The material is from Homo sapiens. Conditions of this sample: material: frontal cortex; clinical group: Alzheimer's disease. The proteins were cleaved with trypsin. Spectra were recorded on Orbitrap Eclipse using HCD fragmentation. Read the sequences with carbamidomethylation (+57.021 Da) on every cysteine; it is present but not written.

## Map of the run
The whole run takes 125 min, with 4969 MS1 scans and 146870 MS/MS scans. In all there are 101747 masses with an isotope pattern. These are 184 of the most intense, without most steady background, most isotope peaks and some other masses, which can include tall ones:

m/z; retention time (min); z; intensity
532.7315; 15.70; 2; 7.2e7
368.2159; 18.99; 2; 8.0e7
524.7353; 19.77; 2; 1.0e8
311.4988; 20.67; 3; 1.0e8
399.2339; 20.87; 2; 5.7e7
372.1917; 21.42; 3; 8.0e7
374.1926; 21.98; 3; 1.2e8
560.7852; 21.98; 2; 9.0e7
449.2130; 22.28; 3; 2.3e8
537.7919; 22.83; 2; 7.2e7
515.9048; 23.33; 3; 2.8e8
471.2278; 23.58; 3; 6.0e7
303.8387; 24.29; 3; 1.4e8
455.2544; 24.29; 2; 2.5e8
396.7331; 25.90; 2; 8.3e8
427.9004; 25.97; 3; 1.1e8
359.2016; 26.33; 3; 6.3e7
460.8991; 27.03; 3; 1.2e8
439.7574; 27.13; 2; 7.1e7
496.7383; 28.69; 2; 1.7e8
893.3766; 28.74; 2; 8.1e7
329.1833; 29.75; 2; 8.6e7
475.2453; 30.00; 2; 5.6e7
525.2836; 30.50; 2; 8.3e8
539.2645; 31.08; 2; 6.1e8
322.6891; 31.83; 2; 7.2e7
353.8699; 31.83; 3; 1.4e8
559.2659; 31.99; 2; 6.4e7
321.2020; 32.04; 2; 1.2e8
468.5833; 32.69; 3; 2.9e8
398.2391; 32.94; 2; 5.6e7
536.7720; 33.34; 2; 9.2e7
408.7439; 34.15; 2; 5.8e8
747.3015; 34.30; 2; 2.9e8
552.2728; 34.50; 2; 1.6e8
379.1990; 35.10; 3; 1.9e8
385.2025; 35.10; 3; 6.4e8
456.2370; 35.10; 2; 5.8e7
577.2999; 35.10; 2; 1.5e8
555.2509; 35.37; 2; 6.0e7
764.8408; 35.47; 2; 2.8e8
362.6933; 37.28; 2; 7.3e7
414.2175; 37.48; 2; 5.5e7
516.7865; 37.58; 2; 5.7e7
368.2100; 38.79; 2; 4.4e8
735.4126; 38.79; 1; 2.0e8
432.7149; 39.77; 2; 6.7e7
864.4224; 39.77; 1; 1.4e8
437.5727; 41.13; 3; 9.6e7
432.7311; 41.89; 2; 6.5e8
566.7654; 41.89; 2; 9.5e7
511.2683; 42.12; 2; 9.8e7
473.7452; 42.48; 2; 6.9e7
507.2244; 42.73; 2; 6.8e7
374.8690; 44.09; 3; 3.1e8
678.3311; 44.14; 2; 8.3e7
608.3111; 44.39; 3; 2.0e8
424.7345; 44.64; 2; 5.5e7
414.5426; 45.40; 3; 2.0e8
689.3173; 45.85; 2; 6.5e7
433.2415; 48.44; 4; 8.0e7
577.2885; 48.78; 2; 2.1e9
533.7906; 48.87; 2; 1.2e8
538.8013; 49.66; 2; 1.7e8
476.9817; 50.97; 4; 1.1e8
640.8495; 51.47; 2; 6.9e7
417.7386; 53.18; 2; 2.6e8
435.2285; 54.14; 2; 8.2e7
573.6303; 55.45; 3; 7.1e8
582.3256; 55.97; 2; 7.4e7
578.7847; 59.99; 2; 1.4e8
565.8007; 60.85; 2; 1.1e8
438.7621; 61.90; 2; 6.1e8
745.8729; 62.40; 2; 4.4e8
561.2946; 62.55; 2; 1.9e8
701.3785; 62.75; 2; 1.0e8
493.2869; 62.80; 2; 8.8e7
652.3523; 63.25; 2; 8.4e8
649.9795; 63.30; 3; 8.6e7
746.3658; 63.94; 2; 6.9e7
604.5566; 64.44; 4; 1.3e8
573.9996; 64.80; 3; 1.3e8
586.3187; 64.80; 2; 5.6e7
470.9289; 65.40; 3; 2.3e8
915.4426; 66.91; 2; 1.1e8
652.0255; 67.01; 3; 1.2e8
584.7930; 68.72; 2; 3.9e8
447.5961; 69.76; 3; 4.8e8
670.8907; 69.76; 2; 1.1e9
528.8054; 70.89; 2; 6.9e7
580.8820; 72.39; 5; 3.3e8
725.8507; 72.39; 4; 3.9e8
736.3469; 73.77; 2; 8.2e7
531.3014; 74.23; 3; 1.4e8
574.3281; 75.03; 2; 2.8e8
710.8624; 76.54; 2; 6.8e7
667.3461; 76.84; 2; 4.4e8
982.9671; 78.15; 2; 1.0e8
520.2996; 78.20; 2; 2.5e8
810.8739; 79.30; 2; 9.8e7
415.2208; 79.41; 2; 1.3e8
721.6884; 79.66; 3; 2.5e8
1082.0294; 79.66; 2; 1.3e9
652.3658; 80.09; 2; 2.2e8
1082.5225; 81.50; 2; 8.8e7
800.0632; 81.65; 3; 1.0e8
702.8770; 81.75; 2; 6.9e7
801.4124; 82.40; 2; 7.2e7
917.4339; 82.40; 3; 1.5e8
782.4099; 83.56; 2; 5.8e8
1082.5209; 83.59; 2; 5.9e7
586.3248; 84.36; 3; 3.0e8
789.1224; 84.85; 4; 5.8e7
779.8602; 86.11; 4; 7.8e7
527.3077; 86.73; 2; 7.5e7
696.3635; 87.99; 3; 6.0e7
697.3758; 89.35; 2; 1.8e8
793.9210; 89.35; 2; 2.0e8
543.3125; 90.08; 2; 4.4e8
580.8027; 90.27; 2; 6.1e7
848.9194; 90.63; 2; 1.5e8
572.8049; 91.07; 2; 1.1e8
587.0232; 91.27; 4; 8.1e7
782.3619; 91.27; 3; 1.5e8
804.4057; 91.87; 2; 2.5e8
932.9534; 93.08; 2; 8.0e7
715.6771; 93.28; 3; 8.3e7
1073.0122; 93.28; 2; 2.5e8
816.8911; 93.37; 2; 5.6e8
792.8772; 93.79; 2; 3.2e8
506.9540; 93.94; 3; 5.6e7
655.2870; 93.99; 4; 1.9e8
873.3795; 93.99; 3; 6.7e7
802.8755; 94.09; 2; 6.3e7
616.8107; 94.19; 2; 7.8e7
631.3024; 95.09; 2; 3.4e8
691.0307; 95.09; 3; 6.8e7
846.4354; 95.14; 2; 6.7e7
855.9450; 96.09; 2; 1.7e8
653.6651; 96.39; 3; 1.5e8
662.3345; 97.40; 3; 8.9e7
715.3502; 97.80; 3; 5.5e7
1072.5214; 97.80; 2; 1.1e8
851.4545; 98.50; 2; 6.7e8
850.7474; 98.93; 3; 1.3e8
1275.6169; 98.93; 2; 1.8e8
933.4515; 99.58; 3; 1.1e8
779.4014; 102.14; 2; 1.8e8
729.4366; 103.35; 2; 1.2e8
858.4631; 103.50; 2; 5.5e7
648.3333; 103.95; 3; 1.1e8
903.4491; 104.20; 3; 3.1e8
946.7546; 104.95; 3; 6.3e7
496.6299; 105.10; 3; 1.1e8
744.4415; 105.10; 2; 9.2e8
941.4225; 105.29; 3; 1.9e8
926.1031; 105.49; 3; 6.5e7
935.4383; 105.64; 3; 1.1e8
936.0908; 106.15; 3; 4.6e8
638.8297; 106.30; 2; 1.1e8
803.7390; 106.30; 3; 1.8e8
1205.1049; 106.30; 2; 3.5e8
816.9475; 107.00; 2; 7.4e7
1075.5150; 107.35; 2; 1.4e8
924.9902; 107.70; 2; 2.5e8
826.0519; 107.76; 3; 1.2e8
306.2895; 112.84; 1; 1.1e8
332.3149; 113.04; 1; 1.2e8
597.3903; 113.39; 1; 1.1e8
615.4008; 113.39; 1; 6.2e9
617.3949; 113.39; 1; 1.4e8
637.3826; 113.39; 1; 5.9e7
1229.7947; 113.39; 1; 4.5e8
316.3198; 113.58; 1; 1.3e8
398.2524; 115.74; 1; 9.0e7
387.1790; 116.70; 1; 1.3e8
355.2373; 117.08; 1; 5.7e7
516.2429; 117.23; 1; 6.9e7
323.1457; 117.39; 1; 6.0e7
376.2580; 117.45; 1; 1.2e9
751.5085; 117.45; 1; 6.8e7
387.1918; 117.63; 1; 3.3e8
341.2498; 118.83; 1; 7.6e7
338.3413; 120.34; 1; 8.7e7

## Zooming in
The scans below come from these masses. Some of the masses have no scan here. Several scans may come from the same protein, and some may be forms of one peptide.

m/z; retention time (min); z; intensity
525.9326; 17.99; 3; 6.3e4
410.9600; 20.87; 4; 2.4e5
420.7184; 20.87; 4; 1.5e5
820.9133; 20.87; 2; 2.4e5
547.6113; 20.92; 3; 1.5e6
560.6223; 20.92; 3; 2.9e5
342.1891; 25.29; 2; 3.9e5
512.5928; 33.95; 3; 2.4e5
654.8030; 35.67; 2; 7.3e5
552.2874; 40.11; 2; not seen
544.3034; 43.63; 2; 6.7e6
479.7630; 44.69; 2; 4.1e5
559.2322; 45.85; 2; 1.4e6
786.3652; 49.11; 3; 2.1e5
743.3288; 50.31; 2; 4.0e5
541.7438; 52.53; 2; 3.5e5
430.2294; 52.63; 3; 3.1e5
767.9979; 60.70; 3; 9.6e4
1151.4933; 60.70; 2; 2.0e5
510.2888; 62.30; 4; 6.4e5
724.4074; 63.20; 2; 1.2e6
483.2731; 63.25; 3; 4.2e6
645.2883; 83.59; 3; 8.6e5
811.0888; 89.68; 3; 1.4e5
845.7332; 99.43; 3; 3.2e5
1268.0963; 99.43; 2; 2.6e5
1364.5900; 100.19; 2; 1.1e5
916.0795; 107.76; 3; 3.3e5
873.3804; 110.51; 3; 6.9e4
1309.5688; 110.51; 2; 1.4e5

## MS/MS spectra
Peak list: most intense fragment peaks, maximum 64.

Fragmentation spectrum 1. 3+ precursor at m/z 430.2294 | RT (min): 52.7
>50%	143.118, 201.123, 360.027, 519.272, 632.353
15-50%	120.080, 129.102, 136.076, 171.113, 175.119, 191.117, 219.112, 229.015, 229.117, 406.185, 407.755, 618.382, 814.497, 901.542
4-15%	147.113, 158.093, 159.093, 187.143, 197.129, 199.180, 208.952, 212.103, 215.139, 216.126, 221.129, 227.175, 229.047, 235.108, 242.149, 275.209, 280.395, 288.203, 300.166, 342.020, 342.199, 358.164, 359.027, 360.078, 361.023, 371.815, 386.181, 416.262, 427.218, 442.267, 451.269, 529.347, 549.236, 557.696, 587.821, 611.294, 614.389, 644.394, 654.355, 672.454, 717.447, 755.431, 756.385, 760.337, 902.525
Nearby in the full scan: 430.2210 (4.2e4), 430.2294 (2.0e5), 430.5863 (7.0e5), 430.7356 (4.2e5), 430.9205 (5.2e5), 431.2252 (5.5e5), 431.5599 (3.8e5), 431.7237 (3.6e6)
Peak identities: none made
Leading candidate: no reliable match

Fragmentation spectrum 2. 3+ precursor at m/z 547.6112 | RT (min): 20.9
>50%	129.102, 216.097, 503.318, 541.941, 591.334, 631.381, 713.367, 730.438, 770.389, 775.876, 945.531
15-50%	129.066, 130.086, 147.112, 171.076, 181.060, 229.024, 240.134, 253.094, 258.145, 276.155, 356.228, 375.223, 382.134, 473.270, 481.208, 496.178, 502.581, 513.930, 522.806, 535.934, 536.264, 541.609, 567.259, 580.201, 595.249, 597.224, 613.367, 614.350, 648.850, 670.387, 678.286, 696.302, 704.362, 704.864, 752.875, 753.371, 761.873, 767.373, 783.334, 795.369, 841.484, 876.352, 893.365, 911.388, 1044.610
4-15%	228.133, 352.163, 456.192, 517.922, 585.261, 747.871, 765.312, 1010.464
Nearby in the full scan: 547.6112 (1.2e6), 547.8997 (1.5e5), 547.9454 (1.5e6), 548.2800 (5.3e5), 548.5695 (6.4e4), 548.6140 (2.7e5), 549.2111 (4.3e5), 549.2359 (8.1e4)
Peak identities: 129.102: y1-H2O | 130.086: y1-NH3 | 147.112: y1 | 216.097: b2 | 228.133: QV internal | 253.094: DH internal | 258.145: y2-H2O | 276.155: y2 | 352.163: DHV internal | 356.228: VQK internal | 375.223: y3 | 382.134: EDH internal | 456.192: b8^2+ | 473.270: y8^2+ | 496.178: NEDH internal | 503.318: y4 | 513.930: y13^3+ | 522.806: y9^2+ | 541.609: precursor-H2O^3+ | 541.941: precursor-NH3^3+ | 580.201: b5-NH3 | 591.334: y10^2+ | 597.224: b5 | 613.367: y5-H2O | 614.350: y5-NH3 | 631.381: y5 | 648.850: y11^2+ | 678.286: b6-H2O | 696.302: b6 | 704.362: y12-H2O^2+ | 704.864: y12-NH3^2+ | 713.367: y12^2+ | 730.438: y6 | 747.871: b13^2+ | 761.873: y13-NH3^2+ | 765.312: b7-H2O | 770.389: y13^2+ | 783.334: b7 | 841.484: y7-NH3 | 893.365: b8-H2O | 911.388: b8 | 945.531: y8 | 1010.464: b9 | 1044.610: y9
Leading candidate: TNEDHVSQVQKVEK - confident

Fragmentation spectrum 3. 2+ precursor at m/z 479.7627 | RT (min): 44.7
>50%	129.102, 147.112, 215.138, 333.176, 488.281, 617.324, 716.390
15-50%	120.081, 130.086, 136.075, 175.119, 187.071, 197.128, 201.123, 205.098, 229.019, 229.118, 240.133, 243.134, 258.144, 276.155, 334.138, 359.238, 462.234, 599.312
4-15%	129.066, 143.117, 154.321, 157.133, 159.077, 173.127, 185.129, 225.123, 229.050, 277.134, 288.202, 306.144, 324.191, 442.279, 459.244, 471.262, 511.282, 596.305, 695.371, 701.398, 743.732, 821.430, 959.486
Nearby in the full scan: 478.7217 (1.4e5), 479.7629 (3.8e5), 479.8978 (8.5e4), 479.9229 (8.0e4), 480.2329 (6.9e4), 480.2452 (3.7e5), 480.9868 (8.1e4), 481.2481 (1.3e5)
Peak identities: 175.119: y1 | 215.138: a2 | 225.123: b2-H2O | 243.134: b2 | 288.202: y2 | 324.191: b3-H2O | 359.238: y3 | 488.281: y4 | 599.312: y5-H2O | 617.324: y5 | 716.390: y6
Leading candidate: EIVEEAIR - confident

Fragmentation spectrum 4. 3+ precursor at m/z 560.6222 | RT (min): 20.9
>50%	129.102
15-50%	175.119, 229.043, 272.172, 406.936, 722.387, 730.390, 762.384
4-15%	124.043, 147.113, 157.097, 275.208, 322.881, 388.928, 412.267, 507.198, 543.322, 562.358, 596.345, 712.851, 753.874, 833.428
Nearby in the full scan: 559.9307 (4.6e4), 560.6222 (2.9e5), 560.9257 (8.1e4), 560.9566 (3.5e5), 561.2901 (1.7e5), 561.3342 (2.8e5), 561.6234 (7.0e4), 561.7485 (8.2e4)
Peak identities: 129.102: a2 | 147.113: y1 | 157.097: b2 | 275.208: y2 | 412.267: b4 | 562.358: y5 | 596.345: b6 | 712.851: y12^2+ | 722.387: y6 | 730.390: y13-CH4SO^2+ | 753.874: y13-NH3^2+ | 762.384: y13^2+ | 833.428: y7-NH3
Leading candidate: GVVRPSM(ox)SQCSSLKK - confident

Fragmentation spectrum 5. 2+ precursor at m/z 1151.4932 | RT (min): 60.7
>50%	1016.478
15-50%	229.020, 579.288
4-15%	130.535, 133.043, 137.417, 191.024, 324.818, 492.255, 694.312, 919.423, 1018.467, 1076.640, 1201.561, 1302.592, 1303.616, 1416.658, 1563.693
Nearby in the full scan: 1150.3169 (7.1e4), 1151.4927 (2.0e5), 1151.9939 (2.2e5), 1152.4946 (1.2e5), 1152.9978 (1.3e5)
Peak identities: 133.043: imm. C(cam) | 492.255: y4 | 579.288: y5 | 694.312: y6 | 919.423: y8 | 1016.478: y9 | 1201.561: y11 | 1302.592: y12 | 1416.658: y13 | 1563.693: y14
Leading candidate: FSCNTEFNTGQPPQDSPYGR - probable

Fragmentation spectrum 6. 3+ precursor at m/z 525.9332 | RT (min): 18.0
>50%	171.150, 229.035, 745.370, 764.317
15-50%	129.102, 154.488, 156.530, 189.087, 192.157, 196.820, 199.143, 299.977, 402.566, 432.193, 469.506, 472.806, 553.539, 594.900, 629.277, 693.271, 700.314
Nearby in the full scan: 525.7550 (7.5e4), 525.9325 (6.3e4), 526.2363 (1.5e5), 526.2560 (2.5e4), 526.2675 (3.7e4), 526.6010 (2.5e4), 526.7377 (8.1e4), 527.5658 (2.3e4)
Peak identities: none made
Leading candidate: unidentified

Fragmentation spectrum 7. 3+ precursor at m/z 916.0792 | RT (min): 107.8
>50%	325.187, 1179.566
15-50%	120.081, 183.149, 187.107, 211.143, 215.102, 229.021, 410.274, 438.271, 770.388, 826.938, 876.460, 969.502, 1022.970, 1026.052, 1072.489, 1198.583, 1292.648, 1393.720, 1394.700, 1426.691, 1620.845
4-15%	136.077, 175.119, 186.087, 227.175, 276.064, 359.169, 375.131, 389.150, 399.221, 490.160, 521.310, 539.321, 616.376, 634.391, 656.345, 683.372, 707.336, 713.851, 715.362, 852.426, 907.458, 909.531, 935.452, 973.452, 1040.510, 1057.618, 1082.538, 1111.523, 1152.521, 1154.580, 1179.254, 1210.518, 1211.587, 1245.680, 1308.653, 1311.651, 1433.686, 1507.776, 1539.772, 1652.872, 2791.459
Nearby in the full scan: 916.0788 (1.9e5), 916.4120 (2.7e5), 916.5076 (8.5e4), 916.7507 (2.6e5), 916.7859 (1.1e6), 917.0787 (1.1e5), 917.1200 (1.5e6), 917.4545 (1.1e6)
Peak identities: 120.081: imm. F | 187.107: a2 | 215.102: b2 | 616.376: y5 | 1022.970: y17^2+ | 1072.489: y18^2+ | 1152.521: y19^2+ | 1292.648: y11
Leading candidate: DVLDCVVDEM(ox)DFSTMELDEALRK - possible; or DVLDCVVDEMDFSTM(ox)ELDEALRK - unlikely
The peaks do not settle the modification site.

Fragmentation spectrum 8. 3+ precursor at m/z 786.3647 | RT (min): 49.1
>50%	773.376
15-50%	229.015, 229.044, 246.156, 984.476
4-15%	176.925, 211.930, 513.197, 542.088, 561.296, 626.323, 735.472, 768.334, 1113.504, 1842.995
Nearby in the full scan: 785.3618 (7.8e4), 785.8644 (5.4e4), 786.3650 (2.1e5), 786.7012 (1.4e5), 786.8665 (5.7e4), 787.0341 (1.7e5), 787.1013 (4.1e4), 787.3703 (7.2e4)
Peak identities: 246.156: y2 | 561.296: y5 | 626.323: b6 | 773.376: y7 | 984.476: b10 | 1113.504: b11
Leading candidate: SGERPVTAGEEDEQVPDSIDAR - probable

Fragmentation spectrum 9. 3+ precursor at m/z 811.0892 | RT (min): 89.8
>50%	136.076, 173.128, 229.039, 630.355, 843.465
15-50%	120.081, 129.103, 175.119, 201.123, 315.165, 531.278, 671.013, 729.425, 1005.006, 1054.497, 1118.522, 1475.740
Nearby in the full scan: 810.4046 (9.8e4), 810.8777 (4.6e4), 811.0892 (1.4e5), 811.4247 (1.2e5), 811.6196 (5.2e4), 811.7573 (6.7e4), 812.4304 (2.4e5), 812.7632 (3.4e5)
Peak identities: 173.128: a2 | 175.119: y1 | 201.123: b2 | 315.165: b3 | 630.355: y5 | 729.425: y6 | 843.465: y7
Leading candidate: SINDPEHPLTLEELNVVEQVR - probable

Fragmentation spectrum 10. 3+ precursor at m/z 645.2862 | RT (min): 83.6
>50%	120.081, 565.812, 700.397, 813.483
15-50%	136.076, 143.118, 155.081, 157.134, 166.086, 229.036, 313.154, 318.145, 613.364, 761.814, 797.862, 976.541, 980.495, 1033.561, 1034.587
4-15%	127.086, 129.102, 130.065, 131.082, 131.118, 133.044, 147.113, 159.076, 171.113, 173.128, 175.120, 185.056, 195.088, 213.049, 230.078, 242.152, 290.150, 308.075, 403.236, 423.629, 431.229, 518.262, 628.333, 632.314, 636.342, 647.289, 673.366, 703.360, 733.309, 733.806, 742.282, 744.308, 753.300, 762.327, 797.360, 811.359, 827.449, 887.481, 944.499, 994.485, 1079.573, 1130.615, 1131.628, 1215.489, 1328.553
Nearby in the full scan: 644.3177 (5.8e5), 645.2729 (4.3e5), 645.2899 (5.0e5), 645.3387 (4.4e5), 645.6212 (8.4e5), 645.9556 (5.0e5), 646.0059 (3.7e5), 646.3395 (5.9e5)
Peak identities: 120.081: imm. F | 166.086: y1 | 213.049: b2-NH3 | 230.078: b2 | 313.154: y2 | 733.309: b15^2+ | 733.806: b15^2+ isotope | 742.282: b8 | 753.300: b16-NH3^2+ | 761.814: b16^2+ | 811.359: b17^2+ | 994.485: y9 | 1215.489: b13 | 1328.553: b14
Leading candidate: DNSGSHGSPTSGMLHGVFF - confident

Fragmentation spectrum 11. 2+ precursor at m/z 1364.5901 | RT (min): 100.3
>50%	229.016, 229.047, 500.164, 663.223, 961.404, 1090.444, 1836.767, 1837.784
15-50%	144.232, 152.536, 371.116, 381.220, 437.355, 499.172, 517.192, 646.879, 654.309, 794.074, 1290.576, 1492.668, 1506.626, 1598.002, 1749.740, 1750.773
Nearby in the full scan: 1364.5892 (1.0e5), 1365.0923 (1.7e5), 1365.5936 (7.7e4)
Peak identities: 371.116: b4-NH3 | 381.220: y3 | 499.172: b5-H2O | 500.164: b5-NH3 | 517.192: b5 | 654.309: y6 | 663.223: b6-NH3 | 961.404: y8 | 1090.444: y9 | 1290.576: y11 | 1506.626: y13 | 1749.740: y15 | 1750.773: b16-NH3 | 1836.767: y16 | 1837.784: y16 isotope
Leading candidate: QSDGEYLVSGWSETVEFCTGDYAK - probable

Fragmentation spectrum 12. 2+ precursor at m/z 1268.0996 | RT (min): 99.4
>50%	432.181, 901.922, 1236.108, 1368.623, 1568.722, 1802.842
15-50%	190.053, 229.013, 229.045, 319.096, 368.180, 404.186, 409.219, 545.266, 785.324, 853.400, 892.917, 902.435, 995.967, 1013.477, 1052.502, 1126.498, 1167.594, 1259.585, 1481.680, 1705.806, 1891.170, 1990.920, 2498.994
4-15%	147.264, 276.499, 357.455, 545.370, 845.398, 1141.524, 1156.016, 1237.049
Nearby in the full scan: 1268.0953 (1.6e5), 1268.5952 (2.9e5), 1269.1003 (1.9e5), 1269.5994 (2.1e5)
Peak identities: 190.053: b1 | 319.096: b2 | 368.180: b3-CH4SO | 404.186: a3 | 409.219: y3 | 432.181: b3 | 545.266: b4 | 785.324: y6 | 853.400: y14^2+ | 892.917: y15-H2O^2+ | 901.922: y15^2+ | 995.967: y17^2+ | 1052.502: y18^2+ | 1126.498: y9 | 1167.594: b10 | 1259.585: precursor-NH3^2+ | 1368.623: y11 | 1481.680: y12 | 1568.722: y13 | 1705.806: y14 | 1802.842: y15 | 1990.920: y17
Leading candidate: (ac)-M(ox)ELLSTPHSIEINNITCDSFR - confident

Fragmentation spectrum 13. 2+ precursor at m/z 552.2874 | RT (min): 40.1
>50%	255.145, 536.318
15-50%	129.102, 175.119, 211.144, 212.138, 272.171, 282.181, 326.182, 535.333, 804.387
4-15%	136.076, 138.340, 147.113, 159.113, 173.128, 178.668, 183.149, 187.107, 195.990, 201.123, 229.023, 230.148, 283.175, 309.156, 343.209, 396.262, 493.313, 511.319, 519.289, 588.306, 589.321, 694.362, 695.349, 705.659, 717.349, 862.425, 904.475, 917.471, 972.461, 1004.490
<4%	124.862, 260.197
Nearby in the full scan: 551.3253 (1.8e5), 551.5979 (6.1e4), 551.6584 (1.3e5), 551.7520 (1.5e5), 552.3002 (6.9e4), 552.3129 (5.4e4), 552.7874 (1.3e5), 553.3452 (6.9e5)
Peak identities: 159.113: a2 | 175.119: y1 | 187.107: b2 | 282.181: b3-H2O | 588.306: y5 | 717.349: y6 | 804.387: y7 | 917.471: y8 | 1004.490: y9
Leading candidate: VSLSEANVER - confident

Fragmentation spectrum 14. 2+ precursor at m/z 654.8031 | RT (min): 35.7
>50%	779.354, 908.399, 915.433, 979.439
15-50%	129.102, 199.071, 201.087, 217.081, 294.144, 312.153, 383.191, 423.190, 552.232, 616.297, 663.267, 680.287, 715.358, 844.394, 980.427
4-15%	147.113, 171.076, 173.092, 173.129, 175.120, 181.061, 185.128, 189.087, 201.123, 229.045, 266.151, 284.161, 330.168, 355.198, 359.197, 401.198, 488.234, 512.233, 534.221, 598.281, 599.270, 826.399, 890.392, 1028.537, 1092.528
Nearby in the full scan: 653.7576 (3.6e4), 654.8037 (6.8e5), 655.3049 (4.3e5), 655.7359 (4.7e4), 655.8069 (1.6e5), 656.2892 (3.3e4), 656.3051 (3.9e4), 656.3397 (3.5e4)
Peak identities: 129.102: y1-H2O | 147.113: y1 | 173.092: AE-CO internal | 173.129: SI-CO internal | 185.128: IA internal | 189.087: a2 | 199.071: b2-H2O | 201.087: AE internal | 201.123: SI internal | 217.081: b2 | 312.153: b3-H2O | 330.168: b3 | 383.191: b4-H2O | 401.198: b4 | 423.190: y3 | 488.234: y4-CH4SO | 512.233: b5-H2O | 534.221: y4-H2O | 552.232: y4 | 663.267: y5-NH3 | 680.287: y5 | 715.358: y6-CH4SO | 779.354: y6 | 890.392: y7-H2O | 908.399: y7 | 979.439: y8 | 1092.528: y9
Leading candidate: ESIAEVQEM(ox)EK - confident

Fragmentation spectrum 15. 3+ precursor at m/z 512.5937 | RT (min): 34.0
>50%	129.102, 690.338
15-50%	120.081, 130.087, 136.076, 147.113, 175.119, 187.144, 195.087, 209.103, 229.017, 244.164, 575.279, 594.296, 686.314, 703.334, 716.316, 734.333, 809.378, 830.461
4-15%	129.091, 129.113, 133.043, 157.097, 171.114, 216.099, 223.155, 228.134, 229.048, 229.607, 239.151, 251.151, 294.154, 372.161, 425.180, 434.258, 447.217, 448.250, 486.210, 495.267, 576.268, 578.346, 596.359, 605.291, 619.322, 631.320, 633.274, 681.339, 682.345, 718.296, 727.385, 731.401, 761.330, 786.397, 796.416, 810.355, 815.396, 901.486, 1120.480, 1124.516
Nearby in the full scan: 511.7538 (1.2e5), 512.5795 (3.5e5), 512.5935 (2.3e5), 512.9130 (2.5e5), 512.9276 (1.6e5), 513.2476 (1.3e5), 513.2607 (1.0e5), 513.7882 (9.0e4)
Compared with scan 4, this peptide measures about 144.09 Da lighter. Recurring here: that scan's b2, b6 and y1. Moved by the same mass, divided by the ion's charge: that scan's y13^2+ to 690.338 (y12^2+ here).
Peak identities: 129.102: a2 | 129.113: imm. R | 130.087: y1-NH3 | 133.043: imm. C(cam) | 147.113: y1 | 157.097: b2 | 434.258: y4 | 578.346: b6-H2O | 594.296: y5 | 596.359: b6 | 681.339: y12-H2O^2+ | 690.338: y12^2+ | 727.385: b7 | 796.416: b8-H2O | 809.378: y7 | 1124.516: y10
Leading candidate: GVVRPSMSQCSSLK - confident

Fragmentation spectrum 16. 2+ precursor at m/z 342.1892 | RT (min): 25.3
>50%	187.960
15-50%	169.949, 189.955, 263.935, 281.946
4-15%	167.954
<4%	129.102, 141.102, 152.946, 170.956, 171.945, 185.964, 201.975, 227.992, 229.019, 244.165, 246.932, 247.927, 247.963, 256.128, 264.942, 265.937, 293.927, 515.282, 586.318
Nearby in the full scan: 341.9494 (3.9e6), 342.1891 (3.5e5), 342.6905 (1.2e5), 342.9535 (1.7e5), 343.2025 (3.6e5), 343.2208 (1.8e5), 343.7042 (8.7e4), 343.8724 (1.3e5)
Peak identities: 129.102: y1-H2O | 141.102: a2 | 256.128: b3 | 515.282: y5
Leading candidate: APSPPSK - probable

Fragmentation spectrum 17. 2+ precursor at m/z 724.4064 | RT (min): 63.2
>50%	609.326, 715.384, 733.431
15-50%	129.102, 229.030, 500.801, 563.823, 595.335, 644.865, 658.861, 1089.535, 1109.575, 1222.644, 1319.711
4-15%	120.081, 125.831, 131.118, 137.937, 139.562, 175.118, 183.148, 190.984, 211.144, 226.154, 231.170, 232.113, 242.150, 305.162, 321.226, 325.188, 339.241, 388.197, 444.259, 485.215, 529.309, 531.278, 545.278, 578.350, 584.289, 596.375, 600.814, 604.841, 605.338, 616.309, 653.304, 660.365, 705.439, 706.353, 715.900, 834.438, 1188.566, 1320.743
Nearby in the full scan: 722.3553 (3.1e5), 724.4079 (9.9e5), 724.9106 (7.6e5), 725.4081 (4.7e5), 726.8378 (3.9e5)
Peak identities: 183.148: PI-CO internal | 211.144: PI internal | 226.154: b2 | 231.170: y2 | 321.226: b3-H2O | 325.188: PGLG internal | 339.241: b3 | 444.259: b9^2+ | 485.215: PGLGC internal | 500.801: b10^2+ | 529.309: b11^2+ | 584.289: PGLGCV internal | 596.375: b6 | 600.814: b12-NH3^2+ | 605.338: PIGSLH internal | 609.326: b12^2+ | 658.861: b13^2+ | 660.365: y13^2+ | 705.439: a7 | 715.384: y7 | 715.900: precursor-NH3^2+ | 733.431: b7 | 1109.575: y11 | 1222.644: y12 | 1319.711: y13
Leading candidate: KPIGSLHPGLGCVL - confident

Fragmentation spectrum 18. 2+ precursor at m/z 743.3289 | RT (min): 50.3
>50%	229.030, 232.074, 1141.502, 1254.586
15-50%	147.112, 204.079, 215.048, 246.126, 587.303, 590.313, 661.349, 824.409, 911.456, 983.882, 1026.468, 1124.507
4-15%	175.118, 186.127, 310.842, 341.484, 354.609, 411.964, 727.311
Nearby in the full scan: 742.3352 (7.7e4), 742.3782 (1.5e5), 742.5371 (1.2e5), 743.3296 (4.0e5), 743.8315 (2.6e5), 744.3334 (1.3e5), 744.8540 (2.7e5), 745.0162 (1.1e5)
Peak identities: 147.112: y1 | 204.079: a2 | 232.074: b2 | 590.313: y6 | 661.349: y7 | 824.409: y8 | 911.456: y9 | 1026.468: y10 | 1141.502: y11 | 1254.586: y12
Leading candidate: ACLDDSYASGEGLK - confident

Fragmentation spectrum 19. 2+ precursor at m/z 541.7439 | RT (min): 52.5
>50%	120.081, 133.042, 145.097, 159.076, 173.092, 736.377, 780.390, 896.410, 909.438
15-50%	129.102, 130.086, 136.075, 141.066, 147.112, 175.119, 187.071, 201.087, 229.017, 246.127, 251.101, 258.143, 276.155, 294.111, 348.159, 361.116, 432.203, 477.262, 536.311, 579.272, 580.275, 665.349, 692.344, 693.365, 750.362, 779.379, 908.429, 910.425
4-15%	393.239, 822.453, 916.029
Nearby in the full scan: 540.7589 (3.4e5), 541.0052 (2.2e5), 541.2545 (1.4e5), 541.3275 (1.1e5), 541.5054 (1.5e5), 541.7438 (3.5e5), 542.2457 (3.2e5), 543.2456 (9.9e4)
Peak identities: 120.081: imm. F | 129.102: y1-H2O | 130.086: y1-NH3 | 133.042: imm. C(cam) | 147.112: y1 | 159.076: a2 | 187.071: b2 | 258.143: y2-H2O | 276.155: y2 | 361.116: CAE internal | 536.311: y4 | 665.349: y5 | 736.377: y6 | 896.410: y7
Leading candidate: DACAEFLEK - confident

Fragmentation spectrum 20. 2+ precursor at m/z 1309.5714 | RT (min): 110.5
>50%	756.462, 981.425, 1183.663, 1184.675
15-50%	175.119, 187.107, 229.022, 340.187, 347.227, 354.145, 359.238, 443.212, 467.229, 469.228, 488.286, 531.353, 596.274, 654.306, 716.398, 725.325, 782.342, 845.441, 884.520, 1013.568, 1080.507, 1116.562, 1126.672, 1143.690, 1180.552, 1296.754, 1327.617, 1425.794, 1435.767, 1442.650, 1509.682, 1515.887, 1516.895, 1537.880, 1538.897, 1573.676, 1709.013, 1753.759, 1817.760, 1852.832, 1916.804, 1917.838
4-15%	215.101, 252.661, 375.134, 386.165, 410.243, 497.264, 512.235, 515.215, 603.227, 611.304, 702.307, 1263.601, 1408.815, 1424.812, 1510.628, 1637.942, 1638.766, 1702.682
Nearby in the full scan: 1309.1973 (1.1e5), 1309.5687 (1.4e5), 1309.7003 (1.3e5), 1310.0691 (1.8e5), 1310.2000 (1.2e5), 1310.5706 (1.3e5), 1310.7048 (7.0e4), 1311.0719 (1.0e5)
Peak identities: 175.119: y1 | 187.107: a2 | 215.101: b2 | 359.238: y3 | 443.212: b4 | 488.286: y4 | 702.307: b6 | 716.398: y6 | 845.441: y7 | 1180.552: y10 | 1327.617: y11 | 1442.650: y12 | 1509.682: y13-CH4SO | 1573.676: y13 | 1753.759: y15-CH4SO | 1817.760: y15 | 1852.832: y16-CH4SO | 1916.804: y16
Leading candidate: DVLDCVVDEMDFSTM(ox)ELDEALR - confident

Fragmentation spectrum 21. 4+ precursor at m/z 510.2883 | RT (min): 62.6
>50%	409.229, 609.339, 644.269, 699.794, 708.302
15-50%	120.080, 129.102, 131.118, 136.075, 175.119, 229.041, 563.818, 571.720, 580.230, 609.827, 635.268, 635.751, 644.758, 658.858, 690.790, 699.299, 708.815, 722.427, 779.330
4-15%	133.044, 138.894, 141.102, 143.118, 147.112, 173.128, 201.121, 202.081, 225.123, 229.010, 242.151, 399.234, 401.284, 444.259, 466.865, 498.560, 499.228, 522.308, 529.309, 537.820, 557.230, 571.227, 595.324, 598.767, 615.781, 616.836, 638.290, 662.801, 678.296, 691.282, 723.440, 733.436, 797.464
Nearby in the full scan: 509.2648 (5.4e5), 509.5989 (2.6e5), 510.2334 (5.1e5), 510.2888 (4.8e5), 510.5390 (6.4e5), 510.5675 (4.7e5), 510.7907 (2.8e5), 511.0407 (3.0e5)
Compared with scan 17, this peptide measures about 590.33 Da heavier. The peaks in common include scan 17's b7, b9^2+, b11^2+ and b13^2+.
Peak identities: 133.044: imm. C(cam) | 175.119: y1 | 242.151: b5^2+ | 409.229: y3 | 444.259: b9^2+ | 522.308: y4 | 529.309: b11^2+ | 609.339: y5 | 658.858: b13^2+ | 722.427: y6 | 733.436: b7
Leading candidate: KPIGSLHPGLGCVLSLPHR - confident

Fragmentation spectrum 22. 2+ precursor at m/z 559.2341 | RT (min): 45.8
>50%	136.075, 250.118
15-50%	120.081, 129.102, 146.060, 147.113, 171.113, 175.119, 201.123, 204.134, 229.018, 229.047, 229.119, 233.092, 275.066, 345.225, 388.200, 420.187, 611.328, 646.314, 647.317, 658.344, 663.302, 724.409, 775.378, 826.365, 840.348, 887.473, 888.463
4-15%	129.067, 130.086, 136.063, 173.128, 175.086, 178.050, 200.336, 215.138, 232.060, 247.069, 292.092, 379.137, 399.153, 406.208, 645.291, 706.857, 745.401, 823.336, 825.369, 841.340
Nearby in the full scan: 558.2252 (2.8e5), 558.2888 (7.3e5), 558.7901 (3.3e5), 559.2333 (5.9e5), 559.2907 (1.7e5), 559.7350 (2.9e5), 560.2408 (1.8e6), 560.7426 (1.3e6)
Peak identities: none made
Leading candidate: not identified

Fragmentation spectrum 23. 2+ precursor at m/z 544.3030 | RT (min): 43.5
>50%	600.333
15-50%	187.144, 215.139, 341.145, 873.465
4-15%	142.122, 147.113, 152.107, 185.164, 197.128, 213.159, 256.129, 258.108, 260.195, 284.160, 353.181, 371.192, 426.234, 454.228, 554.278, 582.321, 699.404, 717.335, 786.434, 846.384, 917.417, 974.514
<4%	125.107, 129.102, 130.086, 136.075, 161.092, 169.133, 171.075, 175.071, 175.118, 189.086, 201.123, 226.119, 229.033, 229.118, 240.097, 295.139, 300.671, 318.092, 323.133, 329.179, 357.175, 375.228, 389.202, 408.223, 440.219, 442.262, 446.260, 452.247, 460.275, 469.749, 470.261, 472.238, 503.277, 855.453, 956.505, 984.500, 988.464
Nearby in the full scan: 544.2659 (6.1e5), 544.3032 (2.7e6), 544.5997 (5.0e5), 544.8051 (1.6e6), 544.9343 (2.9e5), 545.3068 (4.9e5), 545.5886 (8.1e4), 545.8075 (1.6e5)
Peak identities: 129.102: y1-H2O | 130.086: y1-NH3 | 147.113: y1 | 161.092: TS-CO internal | 171.075: TS-H2O internal | 175.071: SS internal | 187.144: a2 | 189.086: TS internal | 197.128: b2-H2O | 201.123: DI-CO internal | 215.139: b2 | 226.119: PGA internal | 229.118: DI internal | 260.195: y2 | 284.160: b3-H2O | 300.671: y6^2+ | 341.145: PGAD internal | 357.175: GADI internal | 371.192: b4-H2O | 389.202: b4 | 446.260: y4 | 454.228: PGADI internal | 470.261: b5-H2O | 503.277: y5 | 582.321: y6-H2O | 600.333: y6 | 699.404: y7 | 786.434: y8 | 855.453: y9-H2O | 873.465: y9 | 956.505: y10-H2O | 974.514: y10
Leading candidate: LTSSVPGADIK - confident
Probably mixed in: IVLDSDAAEYGGHQR/3 at m/z 544.27, with 175.118: y1 | 213.159: b2 | 554.278: y5 | 846.384: y7 | 917.417: y8 | 988.464: y9

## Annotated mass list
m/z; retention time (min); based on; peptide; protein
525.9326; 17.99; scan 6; no label; -
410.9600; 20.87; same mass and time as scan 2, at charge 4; TNEDHVSQVQKVEK; IQSEC1
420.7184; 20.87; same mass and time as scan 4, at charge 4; GVVRPSM(ox)SQCSSLKK; IQSEC1
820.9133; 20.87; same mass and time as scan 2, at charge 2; TNEDHVSQVQKVEK; IQSEC1
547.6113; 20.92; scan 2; TNEDHVSQVQKVEK; IQSEC1
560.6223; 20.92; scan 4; GVVRPSM(ox)SQCSSLKK; IQSEC1
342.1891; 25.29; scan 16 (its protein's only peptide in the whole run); APSPPSK; COBLL1 (rests on one peptide)
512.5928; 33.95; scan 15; GVVRPSMSQCSSLK; IQSEC1
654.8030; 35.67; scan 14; ESIAEVQEM(ox)EK; IQSEC1 (or a close relative)
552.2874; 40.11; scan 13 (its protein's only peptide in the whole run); VSLSEANVER; KBTBD6 (rests on one peptide)
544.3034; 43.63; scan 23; LTSSVPGADIK; IQSEC1
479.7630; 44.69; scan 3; EIVEEAIR; ENC1
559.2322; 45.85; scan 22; no label; -
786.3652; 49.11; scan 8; SGERPVTAGEEDEQVPDSIDAR; CIAO2B
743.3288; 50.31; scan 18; ACLDDSYASGEGLK; IQSEC1
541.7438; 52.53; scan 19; DACAEFLEK; ENC1
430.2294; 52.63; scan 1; no label; -
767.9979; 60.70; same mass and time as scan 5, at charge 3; FSCNTEFNTGQPPQDSPYGR; PHYHIP
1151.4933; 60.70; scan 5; FSCNTEFNTGQPPQDSPYGR; PHYHIP
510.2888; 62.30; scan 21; KPIGSLHPGLGCVLSLPHR; IQSEC1
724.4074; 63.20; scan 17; KPIGSLHPGLGCVL; IQSEC1
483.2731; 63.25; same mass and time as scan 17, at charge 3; KPIGSLHPGLGCVL; IQSEC1
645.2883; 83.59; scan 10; DNSGSHGSPTSGMLHGVFF; PHYHIP
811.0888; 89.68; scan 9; SINDPEHPLTLEELNVVEQVR; CIAO2B
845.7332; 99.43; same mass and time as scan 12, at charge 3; (ac)-M(ox)ELLSTPHSIEINNITCDSFR; PHYHIP
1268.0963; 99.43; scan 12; (ac)-M(ox)ELLSTPHSIEINNITCDSFR; PHYHIP
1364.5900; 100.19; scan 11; QSDGEYLVSGWSETVEFCTGDYAK; PHYHIP
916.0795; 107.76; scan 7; DVLDCVVDEM(ox)DFSTMELDEALRK (site uncertain); IQSEC1
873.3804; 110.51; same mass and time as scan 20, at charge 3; DVLDCVVDEMDFSTM(ox)ELDEALR; IQSEC1
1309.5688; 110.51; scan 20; DVLDCVVDEMDFSTM(ox)ELDEALR; IQSEC1

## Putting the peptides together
- Scans 2, 4, 7, 14, 15, 17, 18, 20, 21 and 23: 10 peptides of IQ motif and SEC7 domain-containing protein 1 (IQSEC1, Q6DN90). These scans cover residues 588-610, 714-727, 733-751, 827-837, 859-869, 881-895 and 905-918 of its 963 residues. 1 of the peptides could also come from a close relative.
- Scans 3 and 19: 2 peptides of Ectoderm-neural cortex protein 1 (ENC1, O14682). These scans cover residues 134-142 and 264-271 of its 589 residues.
- Scans 5, 10, 11 and 12: 4 peptides of Phytanoyl-CoA hydroxylase-interacting protein (PHYHIP, Q92561). These scans cover residues 1-21, 94-117 and 166-203 of its 330 residues.
- Scans 8 and 9: 2 peptides of Cytosolic iron-sulfur assembly component 2B (CIAO2B, Q9Y3D0). These scans cover residues 23-44 and 52-72 of its 163 residues.